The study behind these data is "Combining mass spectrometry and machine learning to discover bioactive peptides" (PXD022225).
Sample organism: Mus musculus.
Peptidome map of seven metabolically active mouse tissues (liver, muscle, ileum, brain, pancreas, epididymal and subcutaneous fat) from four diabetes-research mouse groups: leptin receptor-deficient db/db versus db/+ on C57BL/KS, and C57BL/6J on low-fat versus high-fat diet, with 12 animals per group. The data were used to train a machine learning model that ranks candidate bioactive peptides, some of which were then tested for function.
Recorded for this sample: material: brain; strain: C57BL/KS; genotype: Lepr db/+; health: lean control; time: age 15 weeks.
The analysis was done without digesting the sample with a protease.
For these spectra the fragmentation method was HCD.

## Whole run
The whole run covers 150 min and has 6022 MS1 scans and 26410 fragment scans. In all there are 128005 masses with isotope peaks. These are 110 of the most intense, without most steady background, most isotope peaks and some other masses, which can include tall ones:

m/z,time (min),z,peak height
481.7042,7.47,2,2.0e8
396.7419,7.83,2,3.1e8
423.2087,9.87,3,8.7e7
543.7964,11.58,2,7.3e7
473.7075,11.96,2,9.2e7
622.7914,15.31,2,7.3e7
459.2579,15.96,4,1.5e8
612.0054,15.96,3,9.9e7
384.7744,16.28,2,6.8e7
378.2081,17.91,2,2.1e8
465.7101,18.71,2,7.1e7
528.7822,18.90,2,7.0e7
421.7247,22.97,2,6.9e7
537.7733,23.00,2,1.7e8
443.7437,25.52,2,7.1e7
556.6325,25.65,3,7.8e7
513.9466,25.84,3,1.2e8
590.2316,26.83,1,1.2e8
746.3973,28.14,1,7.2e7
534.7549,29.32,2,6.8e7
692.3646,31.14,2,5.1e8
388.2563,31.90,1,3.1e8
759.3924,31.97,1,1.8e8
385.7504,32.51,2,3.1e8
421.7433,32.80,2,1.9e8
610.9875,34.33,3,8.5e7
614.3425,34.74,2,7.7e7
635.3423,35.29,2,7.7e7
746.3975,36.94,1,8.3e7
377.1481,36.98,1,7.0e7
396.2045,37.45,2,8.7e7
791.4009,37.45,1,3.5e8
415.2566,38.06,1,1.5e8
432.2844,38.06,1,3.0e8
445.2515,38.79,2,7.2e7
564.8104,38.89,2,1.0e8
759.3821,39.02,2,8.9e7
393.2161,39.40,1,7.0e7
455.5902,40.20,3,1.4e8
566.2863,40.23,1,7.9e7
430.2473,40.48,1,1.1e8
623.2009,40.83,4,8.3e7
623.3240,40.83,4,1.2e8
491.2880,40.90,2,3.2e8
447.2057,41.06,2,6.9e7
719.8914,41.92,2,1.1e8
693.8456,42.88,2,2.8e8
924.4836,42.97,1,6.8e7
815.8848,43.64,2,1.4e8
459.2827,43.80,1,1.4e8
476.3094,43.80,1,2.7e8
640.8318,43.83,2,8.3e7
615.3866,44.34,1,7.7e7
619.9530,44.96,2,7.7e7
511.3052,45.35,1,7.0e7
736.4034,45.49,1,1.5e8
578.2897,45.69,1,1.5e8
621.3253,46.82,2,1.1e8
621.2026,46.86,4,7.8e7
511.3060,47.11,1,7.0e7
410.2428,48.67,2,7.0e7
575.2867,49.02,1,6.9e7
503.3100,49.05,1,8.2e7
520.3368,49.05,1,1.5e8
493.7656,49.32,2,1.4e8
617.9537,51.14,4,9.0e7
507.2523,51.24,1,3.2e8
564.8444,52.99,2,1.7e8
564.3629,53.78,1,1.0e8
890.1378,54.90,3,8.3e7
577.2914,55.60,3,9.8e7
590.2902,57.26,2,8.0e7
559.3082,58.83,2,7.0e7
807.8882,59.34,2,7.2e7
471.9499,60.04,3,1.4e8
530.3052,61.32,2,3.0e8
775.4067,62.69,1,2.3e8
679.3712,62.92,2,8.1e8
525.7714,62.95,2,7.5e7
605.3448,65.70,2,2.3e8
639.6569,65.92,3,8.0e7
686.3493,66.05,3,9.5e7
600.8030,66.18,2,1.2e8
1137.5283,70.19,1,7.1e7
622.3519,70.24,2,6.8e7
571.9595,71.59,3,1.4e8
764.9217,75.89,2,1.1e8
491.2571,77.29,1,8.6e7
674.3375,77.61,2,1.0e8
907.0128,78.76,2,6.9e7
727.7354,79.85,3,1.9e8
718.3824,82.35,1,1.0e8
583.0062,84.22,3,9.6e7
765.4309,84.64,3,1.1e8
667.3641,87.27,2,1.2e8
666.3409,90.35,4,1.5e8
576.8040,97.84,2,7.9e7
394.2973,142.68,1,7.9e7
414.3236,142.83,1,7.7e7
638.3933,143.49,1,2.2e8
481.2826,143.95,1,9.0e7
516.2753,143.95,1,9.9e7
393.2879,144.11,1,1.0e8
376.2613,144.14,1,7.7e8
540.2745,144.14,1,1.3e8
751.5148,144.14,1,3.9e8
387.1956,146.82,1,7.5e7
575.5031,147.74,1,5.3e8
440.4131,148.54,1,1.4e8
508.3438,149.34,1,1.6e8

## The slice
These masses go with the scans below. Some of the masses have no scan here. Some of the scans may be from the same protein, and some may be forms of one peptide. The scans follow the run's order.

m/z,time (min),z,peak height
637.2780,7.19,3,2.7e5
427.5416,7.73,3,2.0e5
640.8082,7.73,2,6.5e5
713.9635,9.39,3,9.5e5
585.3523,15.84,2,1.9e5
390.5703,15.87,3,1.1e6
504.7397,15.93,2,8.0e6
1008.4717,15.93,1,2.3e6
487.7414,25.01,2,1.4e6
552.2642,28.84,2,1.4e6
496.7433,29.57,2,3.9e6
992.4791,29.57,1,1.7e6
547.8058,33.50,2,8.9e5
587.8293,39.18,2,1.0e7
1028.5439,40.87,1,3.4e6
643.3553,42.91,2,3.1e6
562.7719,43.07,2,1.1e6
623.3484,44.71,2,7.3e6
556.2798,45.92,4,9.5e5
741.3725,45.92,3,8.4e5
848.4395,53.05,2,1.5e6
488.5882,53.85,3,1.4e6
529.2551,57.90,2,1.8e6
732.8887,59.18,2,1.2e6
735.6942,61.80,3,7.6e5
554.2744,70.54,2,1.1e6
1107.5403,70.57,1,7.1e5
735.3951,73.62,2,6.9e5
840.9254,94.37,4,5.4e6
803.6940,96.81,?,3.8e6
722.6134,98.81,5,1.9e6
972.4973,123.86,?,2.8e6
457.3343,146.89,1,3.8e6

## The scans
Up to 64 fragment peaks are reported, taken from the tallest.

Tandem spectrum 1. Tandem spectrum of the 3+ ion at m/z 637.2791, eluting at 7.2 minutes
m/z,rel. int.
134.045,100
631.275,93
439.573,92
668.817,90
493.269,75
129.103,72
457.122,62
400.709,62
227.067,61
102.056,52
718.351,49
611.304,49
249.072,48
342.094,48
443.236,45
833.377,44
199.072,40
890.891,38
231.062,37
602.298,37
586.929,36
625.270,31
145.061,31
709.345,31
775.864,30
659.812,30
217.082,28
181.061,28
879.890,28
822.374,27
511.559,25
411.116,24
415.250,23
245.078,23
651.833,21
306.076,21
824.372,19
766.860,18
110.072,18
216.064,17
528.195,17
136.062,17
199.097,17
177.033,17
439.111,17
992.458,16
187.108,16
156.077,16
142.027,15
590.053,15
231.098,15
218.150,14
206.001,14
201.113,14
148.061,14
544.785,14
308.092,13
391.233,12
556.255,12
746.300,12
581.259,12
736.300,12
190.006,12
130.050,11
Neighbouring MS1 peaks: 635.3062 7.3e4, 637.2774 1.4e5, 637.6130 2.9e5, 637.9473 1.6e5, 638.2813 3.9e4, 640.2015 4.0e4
Peptide: EDDDVDTKKQKTEEDD, firm, 99%
Source protein: Prothymosin alpha (Ptma, P26350)
Marked peaks: 102.056 -> a1 | 134.045 -> y1 | 217.082 -> a2 | 227.067 -> b2-H2O | 231.062 -> y2-H2O | 231.098 -> TE internal | 245.078 -> b2 | 249.072 -> y2 | 342.094 -> b3-H2O | 457.122 -> b4-H2O | 602.298 -> y10-H2O++ | 611.304 -> y10++ | 631.275 -> prec-H2O+++ | 659.812 -> y11-H2O++ | 668.817 -> y11++ | 709.345 -> y12-H2O++ | 718.351 -> y12++ | 736.300 -> y6 | 766.860 -> b13++ | 775.864 -> y13++ | 822.374 -> b14-H2O++ | 824.372 -> y14-H2O++ | 833.377 -> y14++ | 879.890 -> b15-H2O++ | 890.891 -> y15++ | 992.458 -> y8

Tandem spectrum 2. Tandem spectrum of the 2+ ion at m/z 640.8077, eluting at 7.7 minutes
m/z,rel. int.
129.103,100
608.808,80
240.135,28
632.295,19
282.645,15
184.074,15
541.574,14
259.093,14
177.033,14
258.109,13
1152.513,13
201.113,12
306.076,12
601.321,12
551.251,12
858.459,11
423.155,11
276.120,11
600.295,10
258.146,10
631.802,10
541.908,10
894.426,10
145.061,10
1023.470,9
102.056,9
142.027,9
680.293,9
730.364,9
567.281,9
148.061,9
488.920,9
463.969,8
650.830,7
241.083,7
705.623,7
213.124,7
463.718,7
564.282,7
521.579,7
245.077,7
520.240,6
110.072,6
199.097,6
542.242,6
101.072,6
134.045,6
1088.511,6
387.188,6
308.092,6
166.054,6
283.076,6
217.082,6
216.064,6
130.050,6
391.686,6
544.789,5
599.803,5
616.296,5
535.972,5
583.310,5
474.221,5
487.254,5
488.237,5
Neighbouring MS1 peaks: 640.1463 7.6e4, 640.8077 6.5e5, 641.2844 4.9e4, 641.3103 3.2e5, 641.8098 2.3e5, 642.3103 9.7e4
Peptide: KEETIEKM(+15.99)QE, firm, 99%
Source protein: Large ribosomal subunit protein uL24 (Rpl26, P61255)
Marked peaks: 101.072 -> Q immonium | 102.056 -> E immonium | 130.050 -> y1-H2O | 148.061 -> y1 | 240.135 -> b2-H2O | 258.109 -> y2-H2O | 258.146 -> b2 | 259.093 -> y2-NH3 | 276.120 -> y2 | 387.188 -> b3 | 423.155 -> y3 | 487.254 -> y4-CH4SO | 488.237 -> b4 | 551.251 -> y4 | 567.281 -> b9++ | 583.310 -> b5-H2O | 601.321 -> b5 | 608.808 -> prec-CH4SO++ | 616.296 -> y5-CH4SO | 631.802 -> prec-H2O++ | 632.295 -> prec-NH3++ | 680.293 -> y5 | 730.364 -> b6 | 858.459 -> b7 | 894.426 -> y7 | 1023.470 -> y8 | 1088.511 -> y9-CH4SO | 1152.513 -> y9

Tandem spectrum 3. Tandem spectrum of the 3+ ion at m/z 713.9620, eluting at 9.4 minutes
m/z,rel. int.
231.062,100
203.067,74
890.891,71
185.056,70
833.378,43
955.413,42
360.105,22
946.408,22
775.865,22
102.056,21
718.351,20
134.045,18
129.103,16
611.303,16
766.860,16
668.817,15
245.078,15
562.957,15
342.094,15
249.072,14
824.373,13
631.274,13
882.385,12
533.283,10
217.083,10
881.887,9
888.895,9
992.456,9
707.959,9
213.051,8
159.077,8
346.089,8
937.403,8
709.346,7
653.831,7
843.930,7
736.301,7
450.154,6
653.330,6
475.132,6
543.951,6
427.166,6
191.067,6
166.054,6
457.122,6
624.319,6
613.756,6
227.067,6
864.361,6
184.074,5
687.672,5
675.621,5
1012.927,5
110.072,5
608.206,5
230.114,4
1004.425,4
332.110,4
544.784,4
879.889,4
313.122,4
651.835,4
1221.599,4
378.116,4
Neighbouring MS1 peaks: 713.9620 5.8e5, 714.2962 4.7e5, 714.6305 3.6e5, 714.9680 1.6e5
Relative to scan 1, this peptide measures about 230.05 Da heavier. The peaks in common include that scan's y6, y8, y10++, y11++, y12++, y13++, y14++ and y15++. Moved by the same mass, divided by the ion's charge: scan 1's b2 to 475.132 (b4 here), b13++ to 881.887 (b15++ here).
Peptide: DDEDDDVDTKKQKTEEDD, good, 90%
Source protein: Prothymosin alpha (Ptma, P26350)
Marked peaks: 102.056 -> E immonium | 134.045 -> y1 | 203.067 -> a2 | 213.051 -> b2-H2O | 217.083 -> DT internal | 227.067 -> DE-H2O internal | 231.062 -> b2 | 245.078 -> DE internal | 249.072 -> y2 | 332.110 -> a3 | 342.094 -> b3-H2O | 346.089 -> DDD internal | 360.105 -> b3 | 378.116 -> y3 | 457.122 -> b4-H2O | 475.132 -> b4 | 608.206 -> y5 | 611.303 -> y10++ | 668.817 -> y11++ | 675.621 -> y17+++ | 707.959 -> prec-H2O+++ | 709.346 -> y12-H2O++ | 718.351 -> y12++ | 736.301 -> y6 | 766.860 -> y13-H2O++ | 775.865 -> y13++ | 824.373 -> y14-H2O++ | 833.378 -> y14++ | 864.361 -> y7 | 881.887 -> b15++ | 882.385 -> y15-NH3++ | 890.891 -> y15++ | 937.403 -> b16-H2O++ | 946.408 -> b16++ | 955.413 -> y16++ | 992.456 -> y8 | 1012.927 -> y17++ | 1221.599 -> y10

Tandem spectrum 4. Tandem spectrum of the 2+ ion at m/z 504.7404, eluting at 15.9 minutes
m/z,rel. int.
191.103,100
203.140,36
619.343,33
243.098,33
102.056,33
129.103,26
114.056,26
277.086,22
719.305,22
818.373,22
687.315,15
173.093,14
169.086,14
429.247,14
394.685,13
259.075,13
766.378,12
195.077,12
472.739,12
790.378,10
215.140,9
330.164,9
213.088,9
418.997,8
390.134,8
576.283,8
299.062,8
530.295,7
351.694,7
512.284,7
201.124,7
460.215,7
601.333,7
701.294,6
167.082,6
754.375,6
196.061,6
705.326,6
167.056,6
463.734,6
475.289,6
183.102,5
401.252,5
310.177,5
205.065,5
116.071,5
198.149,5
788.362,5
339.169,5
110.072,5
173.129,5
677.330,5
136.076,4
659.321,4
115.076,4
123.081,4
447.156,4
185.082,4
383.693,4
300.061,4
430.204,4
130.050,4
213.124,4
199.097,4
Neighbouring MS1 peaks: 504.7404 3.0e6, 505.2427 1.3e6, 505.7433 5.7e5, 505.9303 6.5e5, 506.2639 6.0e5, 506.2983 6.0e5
Peptide: (+42.01)-AEM(+15.99)GSKGVTA, firm, 99%
Source protein: Myc box-dependent-interacting protein 1 (Bin1, O08539)
Marked peaks: 102.056 -> E immonium | 114.056 -> b1 | 173.093 -> y2-H2O | 173.129 -> VT-CO internal | 191.103 -> y2 | 201.124 -> VT internal | 205.065 -> M(+15.99)G internal | 243.098 -> b2 | 259.075 -> EM(+15.99)-H2O internal | 277.086 -> EM(+15.99) internal | 310.177 -> y7++ | 351.694 -> y8-CH4SO++ | 383.693 -> y8++ | 390.134 -> b3 | 447.156 -> b4 | 460.215 -> b9++ | 472.739 -> prec-CH4SO++ | 475.289 -> y5 | 601.333 -> y7-H2O | 619.343 -> y7 | 701.294 -> b7-H2O | 719.305 -> b7 | 754.375 -> b8-CH4SO | 766.378 -> y8 | 790.378 -> a8 | 818.373 -> b8

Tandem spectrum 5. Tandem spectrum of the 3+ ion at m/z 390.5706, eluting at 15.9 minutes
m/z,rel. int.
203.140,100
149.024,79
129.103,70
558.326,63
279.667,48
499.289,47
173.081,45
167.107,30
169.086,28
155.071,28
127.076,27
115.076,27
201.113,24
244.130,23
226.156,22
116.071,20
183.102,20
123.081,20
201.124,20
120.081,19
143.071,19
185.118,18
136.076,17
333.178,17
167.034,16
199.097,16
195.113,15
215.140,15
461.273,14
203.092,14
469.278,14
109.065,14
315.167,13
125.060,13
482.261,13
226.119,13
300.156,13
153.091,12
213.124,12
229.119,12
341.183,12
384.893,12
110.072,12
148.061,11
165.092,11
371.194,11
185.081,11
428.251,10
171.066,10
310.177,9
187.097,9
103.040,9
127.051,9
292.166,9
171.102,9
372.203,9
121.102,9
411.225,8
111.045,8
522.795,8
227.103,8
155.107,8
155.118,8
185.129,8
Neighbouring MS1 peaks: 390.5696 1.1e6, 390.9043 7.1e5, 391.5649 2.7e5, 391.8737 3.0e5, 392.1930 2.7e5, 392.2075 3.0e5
Peptide: KDLAAIPKDKA, firm, 99%
Source protein: Dematin (Dmtn, Q9WV69)
Marked peaks: 201.124 -> y2-NH3 | 226.119 -> b2-H2O | 227.103 -> b2-NH3 | 244.130 -> b2 | 279.667 -> y5++ | 300.156 -> DLA internal | 315.167 -> y3-H2O | 333.178 -> y3 | 341.183 -> PKD internal | 371.194 -> DLAA internal | 384.893 -> prec-NH3+++ | 411.225 -> b4-NH3 | 428.251 -> b4 | 461.273 -> y4 | 469.278 -> PKDK internal | 482.261 -> b5-NH3 | 499.289 -> b5 | 558.326 -> y5

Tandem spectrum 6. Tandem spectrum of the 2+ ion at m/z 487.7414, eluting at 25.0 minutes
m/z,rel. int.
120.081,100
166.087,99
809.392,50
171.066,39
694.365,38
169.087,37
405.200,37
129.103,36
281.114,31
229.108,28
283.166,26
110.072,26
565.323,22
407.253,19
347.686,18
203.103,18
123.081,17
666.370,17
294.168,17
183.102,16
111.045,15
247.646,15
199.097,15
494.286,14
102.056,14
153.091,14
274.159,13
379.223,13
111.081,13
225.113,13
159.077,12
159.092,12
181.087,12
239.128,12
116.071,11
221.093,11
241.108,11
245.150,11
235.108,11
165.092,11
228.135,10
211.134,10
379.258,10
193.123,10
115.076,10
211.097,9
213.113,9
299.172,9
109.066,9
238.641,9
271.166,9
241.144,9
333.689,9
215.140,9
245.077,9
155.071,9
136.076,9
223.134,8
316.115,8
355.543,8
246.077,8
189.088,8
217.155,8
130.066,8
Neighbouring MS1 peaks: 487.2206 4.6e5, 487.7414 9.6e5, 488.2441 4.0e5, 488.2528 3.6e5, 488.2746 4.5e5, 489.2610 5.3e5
Peptide: RHLSAEDF, firm, 99%
Source protein: Dematin (Dmtn, Q9WV69)
Marked peaks: 102.056 -> E immonium | 110.072 -> H immonium | 120.081 -> F immonium | 159.077 -> SA internal | 166.087 -> y1 | 238.641 -> b4-H2O++ | 245.077 -> ED internal | 247.646 -> b4++ | 274.159 -> b5-H2O++ | 281.114 -> y2 | 283.166 -> b5++ | 294.168 -> b2 | 316.115 -> AED internal | 347.686 -> b6++ | 379.258 -> a3 | 405.200 -> b7++ | 407.253 -> b3 | 494.286 -> b4 | 565.323 -> b5 | 666.370 -> a6 | 694.365 -> b6 | 809.392 -> b7

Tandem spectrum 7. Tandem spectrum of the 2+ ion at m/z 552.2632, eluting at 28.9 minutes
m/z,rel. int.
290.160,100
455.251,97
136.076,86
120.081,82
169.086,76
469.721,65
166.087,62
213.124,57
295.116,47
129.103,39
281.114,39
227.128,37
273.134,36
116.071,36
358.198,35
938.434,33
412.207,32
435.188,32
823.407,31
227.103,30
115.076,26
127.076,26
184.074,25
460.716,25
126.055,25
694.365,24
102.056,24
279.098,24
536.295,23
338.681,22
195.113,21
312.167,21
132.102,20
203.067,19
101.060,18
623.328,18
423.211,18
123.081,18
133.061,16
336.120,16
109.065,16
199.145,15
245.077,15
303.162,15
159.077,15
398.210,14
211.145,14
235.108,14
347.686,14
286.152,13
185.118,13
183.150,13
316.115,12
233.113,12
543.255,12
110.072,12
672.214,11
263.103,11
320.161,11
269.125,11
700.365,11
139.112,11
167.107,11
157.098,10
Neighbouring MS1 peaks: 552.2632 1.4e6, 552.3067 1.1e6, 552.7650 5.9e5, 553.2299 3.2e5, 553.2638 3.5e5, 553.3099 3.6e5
Relative to scan 6, the neutral mass is about 129.04 Da heavier. Recurring here: that scan's y1 and y2. Moved by the same mass, divided by the ion's charge: scan 6's b2 to 423.211 (b3 here), b3 to 536.295 (b4 here), b4 to 623.328 (b5 here), b4++ to 312.167 (b5++ here), b5 to 694.365 (b6 here).
Peptide: ERHLSAEDF, firm, 99%
Source protein: Dematin (Dmtn, Q9WV69)
Marked peaks: 102.056 -> a1 | 110.072 -> H immonium | 120.081 -> F immonium | 166.087 -> y1 | 263.103 -> y2-H2O | 269.125 -> b2-NH3 | 281.114 -> y2 | 286.152 -> b2 | 303.162 -> b5-H2O++ | 312.167 -> b5++ | 316.115 -> AED internal | 338.681 -> b6-H2O++ | 347.686 -> b6++ | 412.207 -> b7++ | 423.211 -> b3 | 460.716 -> b8-H2O++ | 469.721 -> b8++ | 536.295 -> b4 | 543.255 -> prec-H2O++ | 623.328 -> b5 | 694.365 -> b6 | 823.407 -> b7 | 938.434 -> b8

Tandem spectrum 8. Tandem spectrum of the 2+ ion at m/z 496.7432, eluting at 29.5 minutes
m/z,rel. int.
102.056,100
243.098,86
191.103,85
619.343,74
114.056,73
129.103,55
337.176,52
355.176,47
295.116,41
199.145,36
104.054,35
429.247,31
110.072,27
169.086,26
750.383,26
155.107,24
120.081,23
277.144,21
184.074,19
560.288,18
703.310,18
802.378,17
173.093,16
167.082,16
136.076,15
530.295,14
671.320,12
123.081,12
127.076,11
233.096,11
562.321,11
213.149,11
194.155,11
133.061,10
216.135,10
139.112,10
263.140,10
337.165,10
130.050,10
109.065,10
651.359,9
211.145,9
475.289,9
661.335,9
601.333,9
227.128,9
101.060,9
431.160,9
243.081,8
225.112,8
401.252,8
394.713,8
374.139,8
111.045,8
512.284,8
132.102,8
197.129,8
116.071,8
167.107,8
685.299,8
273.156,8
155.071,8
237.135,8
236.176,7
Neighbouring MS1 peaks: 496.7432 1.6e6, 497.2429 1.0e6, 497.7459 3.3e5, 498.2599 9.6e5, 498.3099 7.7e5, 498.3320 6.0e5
Against scan 4, the neutral mass is about 15.99 Da lighter. Shared peaks include that scan's b1, b2, y2, y5 and y7. Moved by the same mass: scan 4's b3 to 374.139, b4 to 431.160, b7 to 703.310, b8 to 802.378, y8 to 750.383.
Peptide: (+42.01)-AEMGSKGVTA, firm, 99%
Source protein: Myc box-dependent-interacting protein 1 (Bin1, O08539)
Marked peaks: 102.056 -> E immonium | 104.054 -> M immonium | 114.056 -> b1 | 173.093 -> y2-H2O | 191.103 -> y2 | 243.098 -> b2 | 273.156 -> GSK internal | 374.139 -> b3 | 431.160 -> b4 | 475.289 -> y5 | 562.321 -> y6 | 601.333 -> y7-H2O | 619.343 -> y7 | 685.299 -> b7-H2O | 703.310 -> b7 | 750.383 -> y8 | 802.378 -> b8

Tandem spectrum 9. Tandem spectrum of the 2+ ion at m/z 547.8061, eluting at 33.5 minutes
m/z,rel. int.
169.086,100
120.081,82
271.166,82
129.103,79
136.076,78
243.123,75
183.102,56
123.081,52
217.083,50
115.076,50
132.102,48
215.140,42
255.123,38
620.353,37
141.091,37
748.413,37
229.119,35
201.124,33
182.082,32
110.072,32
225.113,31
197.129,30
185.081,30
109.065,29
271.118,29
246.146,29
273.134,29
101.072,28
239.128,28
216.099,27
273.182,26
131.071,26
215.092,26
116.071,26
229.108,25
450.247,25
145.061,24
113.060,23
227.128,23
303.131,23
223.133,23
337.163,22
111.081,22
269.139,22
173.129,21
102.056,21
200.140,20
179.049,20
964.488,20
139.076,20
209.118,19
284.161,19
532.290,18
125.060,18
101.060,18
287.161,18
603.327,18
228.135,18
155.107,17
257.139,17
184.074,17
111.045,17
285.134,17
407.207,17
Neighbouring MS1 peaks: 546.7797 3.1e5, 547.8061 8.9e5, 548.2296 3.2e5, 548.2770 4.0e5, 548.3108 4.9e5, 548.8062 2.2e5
Peptide: QAHLVAQTNL, firm, 99%
Source protein: Myc box-dependent-interacting protein 1 (Bin1, O08539)
Marked peaks: 101.072 -> a1 | 110.072 -> H immonium | 132.102 -> y1 | 228.135 -> y2-H2O | 229.119 -> y2-NH3 | 246.146 -> y2 | 337.163 -> b3 | 450.247 -> b4 | 532.290 -> b5-NH3 | 603.327 -> b6-NH3 | 620.353 -> b6 | 748.413 -> b7

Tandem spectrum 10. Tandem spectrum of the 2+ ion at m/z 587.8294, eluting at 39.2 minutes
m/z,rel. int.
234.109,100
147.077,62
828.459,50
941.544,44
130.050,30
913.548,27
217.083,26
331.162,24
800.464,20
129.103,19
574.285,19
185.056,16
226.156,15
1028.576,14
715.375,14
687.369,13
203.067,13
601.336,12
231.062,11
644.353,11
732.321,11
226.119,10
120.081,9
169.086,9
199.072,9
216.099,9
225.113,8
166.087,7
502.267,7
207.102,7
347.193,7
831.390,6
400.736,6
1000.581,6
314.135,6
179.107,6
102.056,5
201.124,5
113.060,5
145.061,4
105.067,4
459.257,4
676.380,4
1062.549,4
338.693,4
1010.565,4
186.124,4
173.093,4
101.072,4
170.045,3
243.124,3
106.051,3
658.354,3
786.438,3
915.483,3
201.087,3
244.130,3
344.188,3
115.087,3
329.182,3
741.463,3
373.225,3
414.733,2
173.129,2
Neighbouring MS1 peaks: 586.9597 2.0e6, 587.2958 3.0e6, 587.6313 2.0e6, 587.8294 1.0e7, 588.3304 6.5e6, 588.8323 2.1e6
Peptide: AESRTLGIISQ, firm, 99%
Source protein: Dematin (Dmtn, Q9WV69)
Marked peaks: 101.072 -> Q immonium | 102.056 -> E immonium | 130.050 -> y1-NH3 | 147.077 -> y1 | 173.093 -> a2 | 173.129 -> IS-CO internal | 201.087 -> b2 | 201.124 -> IS internal | 216.099 -> y2-H2O | 217.083 -> y2-NH3 | 234.109 -> y2 | 329.182 -> y3-H2O | 347.193 -> y3 | 414.733 -> b8++ | 658.354 -> b6 | 715.375 -> b7 | 800.464 -> a8 | 828.459 -> b8 | 913.548 -> a9 | 941.544 -> b9 | 1000.581 -> a10 | 1010.565 -> b10-H2O | 1028.576 -> b10

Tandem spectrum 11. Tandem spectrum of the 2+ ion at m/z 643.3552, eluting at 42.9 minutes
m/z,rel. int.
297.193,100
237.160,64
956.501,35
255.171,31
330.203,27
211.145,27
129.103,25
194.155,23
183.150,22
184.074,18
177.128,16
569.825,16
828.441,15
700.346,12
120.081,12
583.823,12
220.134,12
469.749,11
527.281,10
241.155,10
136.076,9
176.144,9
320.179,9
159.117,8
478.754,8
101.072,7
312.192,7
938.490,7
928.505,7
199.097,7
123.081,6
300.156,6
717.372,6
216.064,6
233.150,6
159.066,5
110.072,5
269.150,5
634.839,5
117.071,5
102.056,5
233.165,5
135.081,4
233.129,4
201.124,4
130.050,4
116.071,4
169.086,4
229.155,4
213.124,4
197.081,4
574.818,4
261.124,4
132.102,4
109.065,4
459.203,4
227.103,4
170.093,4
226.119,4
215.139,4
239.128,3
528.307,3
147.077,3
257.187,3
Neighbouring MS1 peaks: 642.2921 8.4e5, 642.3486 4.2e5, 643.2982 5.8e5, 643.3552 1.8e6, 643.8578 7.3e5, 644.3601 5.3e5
Peptide: (+42.01)-MERLQKQPLT, firm, 99%
Source protein: Dematin (Dmtn, Q9WV69)
Marked peaks: 101.072 -> Q immonium | 102.056 -> y1-H2O | 215.139 -> y2-H2O | 233.150 -> y2 | 312.192 -> y3-H2O | 330.203 -> y3 | 459.203 -> b3 | 469.749 -> b7-H2O++ | 478.754 -> b7++ | 527.281 -> b8++ | 574.818 -> b9-H2O++ | 583.823 -> b9++ | 634.839 -> prec-NH3++ | 700.346 -> b5 | 828.441 -> b6 | 928.505 -> a7 | 938.490 -> b7-H2O | 956.501 -> b7

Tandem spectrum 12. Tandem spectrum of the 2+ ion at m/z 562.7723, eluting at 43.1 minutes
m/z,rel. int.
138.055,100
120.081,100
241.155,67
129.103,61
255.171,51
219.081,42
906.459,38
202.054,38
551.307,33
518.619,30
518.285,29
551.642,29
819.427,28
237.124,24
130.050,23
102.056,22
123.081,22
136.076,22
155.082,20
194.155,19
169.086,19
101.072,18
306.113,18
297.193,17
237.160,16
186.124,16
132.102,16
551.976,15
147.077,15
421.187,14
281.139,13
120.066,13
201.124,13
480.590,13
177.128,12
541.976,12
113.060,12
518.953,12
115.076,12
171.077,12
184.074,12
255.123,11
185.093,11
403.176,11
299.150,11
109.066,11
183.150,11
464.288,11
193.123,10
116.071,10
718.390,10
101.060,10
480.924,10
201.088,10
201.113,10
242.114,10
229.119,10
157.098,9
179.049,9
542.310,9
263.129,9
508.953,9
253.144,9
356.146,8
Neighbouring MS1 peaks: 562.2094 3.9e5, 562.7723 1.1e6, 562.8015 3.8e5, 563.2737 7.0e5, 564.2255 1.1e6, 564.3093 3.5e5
Peptide: AM(+15.99)SPEEFGKL, good, 90%
Source protein: Dematin (Dmtn, Q9WV69)
Marked peaks: 102.056 -> E immonium | 120.081 -> F immonium | 132.102 -> y1 | 155.082 -> b2-CH4SO | 219.081 -> b2 | 242.114 -> b3-CH4SO | 306.113 -> b3 | 464.288 -> y4 | 819.427 -> y7 | 906.459 -> y8

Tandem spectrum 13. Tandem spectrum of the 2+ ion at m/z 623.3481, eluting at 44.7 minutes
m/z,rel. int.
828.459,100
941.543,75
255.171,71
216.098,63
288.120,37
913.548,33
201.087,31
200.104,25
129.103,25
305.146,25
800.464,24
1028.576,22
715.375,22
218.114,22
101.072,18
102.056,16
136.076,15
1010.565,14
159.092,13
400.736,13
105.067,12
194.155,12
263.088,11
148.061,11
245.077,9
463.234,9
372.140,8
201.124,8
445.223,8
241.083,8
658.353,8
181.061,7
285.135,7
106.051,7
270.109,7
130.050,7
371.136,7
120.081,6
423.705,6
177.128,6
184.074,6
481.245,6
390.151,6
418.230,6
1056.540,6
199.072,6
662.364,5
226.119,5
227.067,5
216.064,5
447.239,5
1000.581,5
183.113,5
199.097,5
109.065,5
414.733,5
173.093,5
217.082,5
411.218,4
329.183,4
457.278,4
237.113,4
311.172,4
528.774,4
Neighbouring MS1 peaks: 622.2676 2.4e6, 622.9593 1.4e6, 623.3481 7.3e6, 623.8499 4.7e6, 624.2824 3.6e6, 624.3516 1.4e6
Against scan 10, this peptide measures about 71.04 Da heavier. Shared peaks include that scan's b2, b6, b7, b8, b8++, b9 and b10. Shifted by that mass: that scan's y1 to 218.114 (y2 here), y2 to 305.146 (y3 here), y3 to 418.230 (y4 here).
Peptide: AESRTLGIISQA, firm, 99%
Source protein: Dematin (Dmtn, Q9WV69)
Marked peaks: 101.072 -> Q immonium | 102.056 -> E immonium | 173.093 -> a2 | 200.104 -> y2-H2O | 201.087 -> b2 | 218.114 -> y2 | 270.109 -> b3-H2O | 288.120 -> b3 | 305.146 -> y3 | 311.172 -> ISQ-H2O internal | 329.183 -> ISQ internal | 414.733 -> b8++ | 418.230 -> y4 | 658.353 -> b6 | 715.375 -> b7 | 800.464 -> a8 | 828.459 -> b8 | 913.548 -> a9 | 941.543 -> b9 | 1000.581 -> a10 | 1010.565 -> b10-H2O | 1028.576 -> b10

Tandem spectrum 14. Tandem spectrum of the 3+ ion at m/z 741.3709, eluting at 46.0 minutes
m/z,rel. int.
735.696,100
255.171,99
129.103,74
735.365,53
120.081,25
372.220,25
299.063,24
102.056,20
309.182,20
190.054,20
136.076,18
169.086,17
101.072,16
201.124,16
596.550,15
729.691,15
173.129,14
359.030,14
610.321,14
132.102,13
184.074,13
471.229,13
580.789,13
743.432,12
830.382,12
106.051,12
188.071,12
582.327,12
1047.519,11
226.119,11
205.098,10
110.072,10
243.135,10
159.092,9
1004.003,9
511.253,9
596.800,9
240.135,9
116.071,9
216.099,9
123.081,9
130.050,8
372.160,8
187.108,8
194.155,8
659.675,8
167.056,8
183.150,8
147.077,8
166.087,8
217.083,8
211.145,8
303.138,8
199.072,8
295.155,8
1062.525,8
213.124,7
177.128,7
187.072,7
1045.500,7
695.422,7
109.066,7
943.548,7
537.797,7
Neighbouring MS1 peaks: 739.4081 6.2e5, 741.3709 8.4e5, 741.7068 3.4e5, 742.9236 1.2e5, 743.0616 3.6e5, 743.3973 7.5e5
Peptide: QSEVIRAYDTTKQRPDEW, good, 90%
Source protein: Phospholipid-transporting ATPase IA (Atp8a1, P70704)
Marked peaks: 101.072 -> a1 | 102.056 -> E immonium | 136.076 -> Y immonium | 159.092 -> W immonium | 199.072 -> b2-NH3 | 205.098 -> y1 | 216.099 -> b2 | 471.229 -> y7-NH3++ | 580.789 -> y9++ | 735.365 -> prec-H2O+++ | 735.696 -> prec-NH3+++ | 830.382 -> y6 | 1004.003 -> y16++ | 1045.500 -> b9-NH3 | 1047.519 -> y17++ | 1062.525 -> b9

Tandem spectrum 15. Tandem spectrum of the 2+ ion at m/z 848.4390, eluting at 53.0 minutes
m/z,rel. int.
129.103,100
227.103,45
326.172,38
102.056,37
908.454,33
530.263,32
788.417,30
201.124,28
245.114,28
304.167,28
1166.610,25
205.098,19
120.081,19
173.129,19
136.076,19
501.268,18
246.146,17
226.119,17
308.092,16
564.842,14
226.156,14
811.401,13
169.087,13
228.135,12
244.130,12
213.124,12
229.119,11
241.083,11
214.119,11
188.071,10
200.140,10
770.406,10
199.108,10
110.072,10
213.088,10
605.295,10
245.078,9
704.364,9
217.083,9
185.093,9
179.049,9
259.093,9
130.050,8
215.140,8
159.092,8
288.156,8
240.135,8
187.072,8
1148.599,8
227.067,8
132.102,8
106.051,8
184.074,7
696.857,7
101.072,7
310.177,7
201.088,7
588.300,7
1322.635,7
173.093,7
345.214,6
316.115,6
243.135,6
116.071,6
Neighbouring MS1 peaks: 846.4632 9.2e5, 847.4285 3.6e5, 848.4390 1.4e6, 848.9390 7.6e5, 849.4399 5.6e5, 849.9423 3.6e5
Peptide: SLSPKSTSPPPSPEVW, good, 90%
Source protein: Dematin (Dmtn, Q9WV69)
Marked peaks: 102.056 -> E immonium | 159.092 -> W immonium | 173.129 -> a2 | 201.124 -> b2 | 205.098 -> y1 | 288.156 -> b3 | 304.167 -> y2 | 326.172 -> PEV internal | 501.268 -> PKSTS internal | 530.263 -> y4 | 605.295 -> PPPSPE internal | 696.857 -> b14++ | 770.406 -> b8-H2O | 788.417 -> b8 | 811.401 -> y7 | 908.454 -> y8 | 1148.599 -> b12-H2O | 1166.610 -> b12

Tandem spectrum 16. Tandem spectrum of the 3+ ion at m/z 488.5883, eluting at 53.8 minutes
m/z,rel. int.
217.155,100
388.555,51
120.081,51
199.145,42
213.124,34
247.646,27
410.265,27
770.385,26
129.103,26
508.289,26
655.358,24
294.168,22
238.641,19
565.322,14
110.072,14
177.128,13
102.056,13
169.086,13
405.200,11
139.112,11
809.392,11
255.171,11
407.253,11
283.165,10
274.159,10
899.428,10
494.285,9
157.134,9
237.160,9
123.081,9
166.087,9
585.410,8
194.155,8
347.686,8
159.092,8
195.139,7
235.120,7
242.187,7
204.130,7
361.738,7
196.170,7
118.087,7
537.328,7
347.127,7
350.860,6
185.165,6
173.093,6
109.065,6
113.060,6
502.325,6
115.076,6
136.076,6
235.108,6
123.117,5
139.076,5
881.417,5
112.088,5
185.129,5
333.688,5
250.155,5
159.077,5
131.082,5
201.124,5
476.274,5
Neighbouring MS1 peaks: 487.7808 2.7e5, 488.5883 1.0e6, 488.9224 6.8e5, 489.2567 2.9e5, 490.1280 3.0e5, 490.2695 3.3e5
Against scan 6, the neutral mass is about 489.27 Da heavier. Recurring here: scan 6's b4, b4++, b5, b5++, b6++, b7, b7++ and y1. Shifted by that mass: that scan's y2 to 770.385 (y6 here).
Peptide: RHLSAEDFSRVF, firm, 99%
Source protein: Dematin (Dmtn, Q9WV69)
Marked peaks: 102.056 -> E immonium | 110.072 -> H immonium | 112.088 -> R-NH3 immonium | 120.081 -> F immonium | 139.076 -> b2-NH3++ | 166.087 -> y1 | 204.130 -> b3++ | 238.641 -> b4-H2O++ | 247.646 -> b4++ | 274.159 -> b5-H2O++ | 283.165 -> b5++ | 294.168 -> b2 | 347.686 -> b6++ | 405.200 -> b7++ | 407.253 -> b3 | 476.274 -> b4-H2O | 494.285 -> b4 | 508.289 -> y4 | 537.328 -> a5 | 565.322 -> b5 | 655.358 -> y5 | 770.385 -> y6 | 809.392 -> b7 | 881.417 -> y7-H2O | 899.428 -> y7

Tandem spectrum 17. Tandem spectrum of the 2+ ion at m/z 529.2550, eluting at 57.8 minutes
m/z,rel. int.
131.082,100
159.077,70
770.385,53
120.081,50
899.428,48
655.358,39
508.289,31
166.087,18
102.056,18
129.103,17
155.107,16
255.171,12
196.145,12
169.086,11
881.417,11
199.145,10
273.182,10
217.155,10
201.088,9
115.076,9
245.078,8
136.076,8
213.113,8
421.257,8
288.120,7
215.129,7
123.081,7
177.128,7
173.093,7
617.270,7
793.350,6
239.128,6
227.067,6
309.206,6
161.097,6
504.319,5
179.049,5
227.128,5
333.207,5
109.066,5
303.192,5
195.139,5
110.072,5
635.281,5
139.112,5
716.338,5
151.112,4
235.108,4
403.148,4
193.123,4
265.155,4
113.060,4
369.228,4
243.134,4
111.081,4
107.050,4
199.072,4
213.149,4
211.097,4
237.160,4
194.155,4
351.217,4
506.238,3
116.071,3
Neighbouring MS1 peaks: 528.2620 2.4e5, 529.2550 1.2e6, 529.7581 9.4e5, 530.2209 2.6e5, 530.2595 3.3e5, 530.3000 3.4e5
Relative to scan 16, this peptide measures about 406.25 Da lighter. Recurring here: that scan's y1, y4, y5, y6 and y7. Moved by the same mass: that scan's b5 to 159.077 (b2 here), b7 to 403.148 (b4 here).
Peptide: SAEDFSRVF, firm, 99%
Source protein: Dematin (Dmtn, Q9WV69)
Marked peaks: 102.056 -> E immonium | 120.081 -> F immonium | 131.082 -> a2 | 159.077 -> b2 | 166.087 -> y1 | 173.093 -> AE-CO internal | 201.088 -> AE internal | 227.067 -> ED-H2O internal | 235.108 -> FS internal | 245.078 -> ED internal | 265.155 -> y2 | 288.120 -> b3 | 403.148 -> b4 | 421.257 -> y3 | 506.238 -> DFSR internal | 508.289 -> y4 | 655.358 -> y5 | 770.385 -> y6 | 793.350 -> b7 | 881.417 -> y7-H2O | 899.428 -> y7

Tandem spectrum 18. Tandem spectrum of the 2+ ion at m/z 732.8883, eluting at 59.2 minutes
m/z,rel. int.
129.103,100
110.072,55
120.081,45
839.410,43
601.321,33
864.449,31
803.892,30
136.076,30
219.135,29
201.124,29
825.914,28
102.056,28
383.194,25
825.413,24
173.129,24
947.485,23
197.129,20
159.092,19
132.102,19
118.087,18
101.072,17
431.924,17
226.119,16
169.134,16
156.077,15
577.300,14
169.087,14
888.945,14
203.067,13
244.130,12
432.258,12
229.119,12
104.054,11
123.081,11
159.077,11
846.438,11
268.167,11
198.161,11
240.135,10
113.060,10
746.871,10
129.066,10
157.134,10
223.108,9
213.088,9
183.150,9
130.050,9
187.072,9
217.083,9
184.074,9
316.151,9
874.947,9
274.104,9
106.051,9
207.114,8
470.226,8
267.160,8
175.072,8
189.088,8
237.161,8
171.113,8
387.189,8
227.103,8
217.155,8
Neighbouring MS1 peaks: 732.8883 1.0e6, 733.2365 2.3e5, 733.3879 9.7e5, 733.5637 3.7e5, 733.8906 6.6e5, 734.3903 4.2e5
Peptide: KDYAVSTVPVADSL, good, 90%
Source protein: N(G),N(G)-dimethylarginine dimethylaminohydrolase 1 (Ddah1, Q9CWS0)
Marked peaks: 132.102 -> y1 | 136.076 -> Y immonium | 201.124 -> y2-H2O | 219.135 -> y2 | 226.119 -> b2-H2O | 227.103 -> b2-NH3 | 244.130 -> b2 | 268.167 -> PVA internal | 274.104 -> ADS internal | 316.151 -> y3-H2O | 383.194 -> b7++ | 387.189 -> y4-H2O | 470.226 -> PVADS internal | 577.300 -> b5 | 601.321 -> y6 | 846.438 -> b8-H2O | 864.449 -> b8

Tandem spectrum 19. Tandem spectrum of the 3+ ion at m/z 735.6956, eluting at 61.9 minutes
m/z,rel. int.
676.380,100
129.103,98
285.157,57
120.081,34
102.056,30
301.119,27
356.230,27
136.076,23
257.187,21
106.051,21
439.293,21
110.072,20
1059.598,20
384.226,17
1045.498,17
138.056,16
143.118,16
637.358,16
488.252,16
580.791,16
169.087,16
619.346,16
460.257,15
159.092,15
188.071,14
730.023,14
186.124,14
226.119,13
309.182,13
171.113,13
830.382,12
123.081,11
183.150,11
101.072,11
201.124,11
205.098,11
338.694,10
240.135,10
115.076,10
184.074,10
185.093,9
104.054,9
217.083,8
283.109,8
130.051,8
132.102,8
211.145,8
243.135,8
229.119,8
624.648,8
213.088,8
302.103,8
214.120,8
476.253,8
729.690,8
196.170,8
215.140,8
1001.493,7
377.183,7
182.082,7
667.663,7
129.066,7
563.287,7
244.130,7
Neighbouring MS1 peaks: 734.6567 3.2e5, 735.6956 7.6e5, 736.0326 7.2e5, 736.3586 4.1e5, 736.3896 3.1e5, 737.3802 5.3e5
Compared with scan 14, this peptide measures about 17.03 Da lighter. Recurring here: scan 14's y1, y6 and y9++. Shifted by that mass: that scan's b9 to 1045.498.
Peptide: (-17.03)-QSEVIRAYDTTKQRPDEW, tentative, 60%; something else, tentative, 40%
Source protein: Phospholipid-transporting ATPase IA (Atp8a1, P70704), if the peptide is right
Marked peaks: 101.072 -> Q immonium | 102.056 -> E immonium | 136.076 -> Y immonium | 159.092 -> W immonium | 205.098 -> y1 | 580.791 -> y9++ | 729.690 -> prec-H2O+++ | 730.023 -> prec-NH3+++ | 830.382 -> y6 | 1045.498 -> b9

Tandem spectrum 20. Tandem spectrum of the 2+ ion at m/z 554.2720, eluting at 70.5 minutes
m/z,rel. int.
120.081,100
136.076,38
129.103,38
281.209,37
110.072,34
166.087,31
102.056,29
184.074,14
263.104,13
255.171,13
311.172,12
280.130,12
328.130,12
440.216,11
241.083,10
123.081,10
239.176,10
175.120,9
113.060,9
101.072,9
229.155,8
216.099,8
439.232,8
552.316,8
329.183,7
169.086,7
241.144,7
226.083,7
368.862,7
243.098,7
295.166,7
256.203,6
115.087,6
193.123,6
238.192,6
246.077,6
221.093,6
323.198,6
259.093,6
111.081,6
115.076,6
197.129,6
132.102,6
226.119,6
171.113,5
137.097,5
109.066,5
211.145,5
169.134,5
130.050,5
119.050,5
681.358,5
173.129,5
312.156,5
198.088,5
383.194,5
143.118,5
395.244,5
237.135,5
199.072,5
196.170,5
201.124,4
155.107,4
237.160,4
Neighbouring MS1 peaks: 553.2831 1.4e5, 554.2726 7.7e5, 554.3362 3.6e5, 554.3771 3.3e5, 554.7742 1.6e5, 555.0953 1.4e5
Peptide: QSIAGLEENF, good, 90%
Source protein: Myc box-dependent-interacting protein 1 (Bin1, O08539)
Marked peaks: 101.072 -> a1 | 102.056 -> E immonium | 120.081 -> F immonium | 166.087 -> y1 | 198.088 -> b2-H2O | 199.072 -> b2-NH3 | 216.099 -> b2 | 263.104 -> y2-NH3 | 280.130 -> y2 | 311.172 -> b3-H2O | 312.156 -> b3-NH3 | 329.183 -> b3 | 383.194 -> b4-NH3 | 439.232 -> b5-H2O | 440.216 -> b5-NH3 | 552.316 -> b6-H2O | 681.358 -> b7-H2O

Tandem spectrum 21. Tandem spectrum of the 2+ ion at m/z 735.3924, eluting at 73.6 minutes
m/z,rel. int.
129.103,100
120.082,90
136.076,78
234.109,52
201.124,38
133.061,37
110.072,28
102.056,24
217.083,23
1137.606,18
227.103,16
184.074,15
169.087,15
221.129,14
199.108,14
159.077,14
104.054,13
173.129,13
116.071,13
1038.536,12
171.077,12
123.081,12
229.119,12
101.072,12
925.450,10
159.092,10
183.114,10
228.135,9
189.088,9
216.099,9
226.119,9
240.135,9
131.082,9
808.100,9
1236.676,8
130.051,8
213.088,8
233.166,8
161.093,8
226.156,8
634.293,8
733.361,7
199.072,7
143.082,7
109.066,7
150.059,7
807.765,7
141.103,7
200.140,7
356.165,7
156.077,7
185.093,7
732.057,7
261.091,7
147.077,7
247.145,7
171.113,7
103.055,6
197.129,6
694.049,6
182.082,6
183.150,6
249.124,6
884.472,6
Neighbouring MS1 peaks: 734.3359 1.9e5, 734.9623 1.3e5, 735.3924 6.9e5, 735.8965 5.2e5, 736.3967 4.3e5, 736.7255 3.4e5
Peptide: KIYPYEMLVVTN, good, 90%
Source protein: Dematin (Dmtn, Q9WV69)
Marked peaks: 102.056 -> E immonium | 104.054 -> M immonium | 133.061 -> y1 | 136.076 -> Y immonium | 216.099 -> y2-H2O | 217.083 -> y2-NH3 | 234.109 -> y2 | 634.293 -> PYEML internal | 733.361 -> PYEMLV internal | 925.450 -> b7 | 1038.536 -> b8 | 1137.606 -> b9 | 1236.676 -> b10

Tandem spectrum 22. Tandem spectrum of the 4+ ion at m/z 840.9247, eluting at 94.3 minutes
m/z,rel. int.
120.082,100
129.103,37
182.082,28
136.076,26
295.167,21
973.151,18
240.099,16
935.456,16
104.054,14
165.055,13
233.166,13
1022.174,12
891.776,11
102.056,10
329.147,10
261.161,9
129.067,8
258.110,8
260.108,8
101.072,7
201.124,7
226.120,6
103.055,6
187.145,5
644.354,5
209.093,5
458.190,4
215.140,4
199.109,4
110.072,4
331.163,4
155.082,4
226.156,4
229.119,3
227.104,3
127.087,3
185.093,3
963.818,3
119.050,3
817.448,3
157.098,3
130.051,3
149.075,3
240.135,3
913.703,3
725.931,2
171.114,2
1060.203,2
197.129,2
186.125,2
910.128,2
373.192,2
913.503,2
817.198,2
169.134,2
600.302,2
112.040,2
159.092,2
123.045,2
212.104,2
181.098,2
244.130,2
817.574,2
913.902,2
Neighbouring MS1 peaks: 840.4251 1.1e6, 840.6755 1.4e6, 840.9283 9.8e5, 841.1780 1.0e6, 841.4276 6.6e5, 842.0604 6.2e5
Peptide: no peptide assigned

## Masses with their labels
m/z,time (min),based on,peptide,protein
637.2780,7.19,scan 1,EDDDVDTKKQKTEEDD,Ptma
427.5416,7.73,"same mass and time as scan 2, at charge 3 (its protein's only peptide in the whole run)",KEETIEKM(+15.99)QE,Rpl26 (rests on one peptide)
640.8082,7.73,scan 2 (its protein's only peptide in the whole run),KEETIEKM(+15.99)QE,Rpl26 (rests on one peptide)
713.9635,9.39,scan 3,DDEDDDVDTKKQKTEEDD,Ptma
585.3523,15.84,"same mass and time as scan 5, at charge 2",KDLAAIPKDKA,Dmtn
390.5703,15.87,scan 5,KDLAAIPKDKA,Dmtn
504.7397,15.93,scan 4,(+42.01)-AEM(+15.99)GSKGVTA,Bin1
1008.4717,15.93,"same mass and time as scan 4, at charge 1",(+42.01)-AEM(+15.99)GSKGVTA,Bin1
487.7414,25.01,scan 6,RHLSAEDF,Dmtn
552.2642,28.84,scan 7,ERHLSAEDF,Dmtn
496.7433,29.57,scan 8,(+42.01)-AEMGSKGVTA,Bin1
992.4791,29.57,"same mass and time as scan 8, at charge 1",(+42.01)-AEMGSKGVTA,Bin1
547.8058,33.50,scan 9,QAHLVAQTNL,Bin1
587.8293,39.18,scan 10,AESRTLGIISQ,Dmtn
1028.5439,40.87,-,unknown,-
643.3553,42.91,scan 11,(+42.01)-MERLQKQPLT,Dmtn
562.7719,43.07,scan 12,AM(+15.99)SPEEFGKL,Dmtn
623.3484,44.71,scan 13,AESRTLGIISQA,Dmtn
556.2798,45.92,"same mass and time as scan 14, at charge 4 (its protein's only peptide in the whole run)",QSEVIRAYDTTKQRPDEW,Atp8a1 (rests on one peptide)
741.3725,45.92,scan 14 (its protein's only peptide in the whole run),QSEVIRAYDTTKQRPDEW,Atp8a1 (rests on one peptide)
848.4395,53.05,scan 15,SLSPKSTSPPPSPEVW,Dmtn
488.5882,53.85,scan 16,RHLSAEDFSRVF,Dmtn
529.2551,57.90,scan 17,SAEDFSRVF,Dmtn
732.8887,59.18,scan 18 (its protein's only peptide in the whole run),KDYAVSTVPVADSL,Ddah1 (rests on one peptide)
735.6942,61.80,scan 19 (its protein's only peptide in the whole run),(-17.03)-QSEVIRAYDTTKQRPDEW (uncertain),"Atp8a1, if the peptide is right (rests on one peptide)"
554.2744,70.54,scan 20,QSIAGLEENF,Bin1
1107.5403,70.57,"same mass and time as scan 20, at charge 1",QSIAGLEENF,Bin1
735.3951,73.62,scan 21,KIYPYEMLVVTN,Dmtn
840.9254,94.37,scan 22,unknown,-
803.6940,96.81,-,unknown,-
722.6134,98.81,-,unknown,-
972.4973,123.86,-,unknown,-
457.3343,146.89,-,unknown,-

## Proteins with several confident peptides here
- Scans 1 and 3: 2 peptides of Prothymosin alpha (Ptma, P26350). These scans cover residues 94-111 of its 111 residues.
- Scans 4, 8, 9 and 20: 3 peptides of Myc box-dependent-interacting protein 1 (Bin1, O08539). These scans cover residues 2-11, 191-200 and 243-252 of its 588 residues.
- Scans 5, 6, 7, 10, 11, 12, 13, 15, 16, 17 and 21: 11 peptides of Dematin (Dmtn, Q9WV69). These scans cover residues 1-10, 42-52, 85-112, 341-352 and 368-390 of its 405 residues.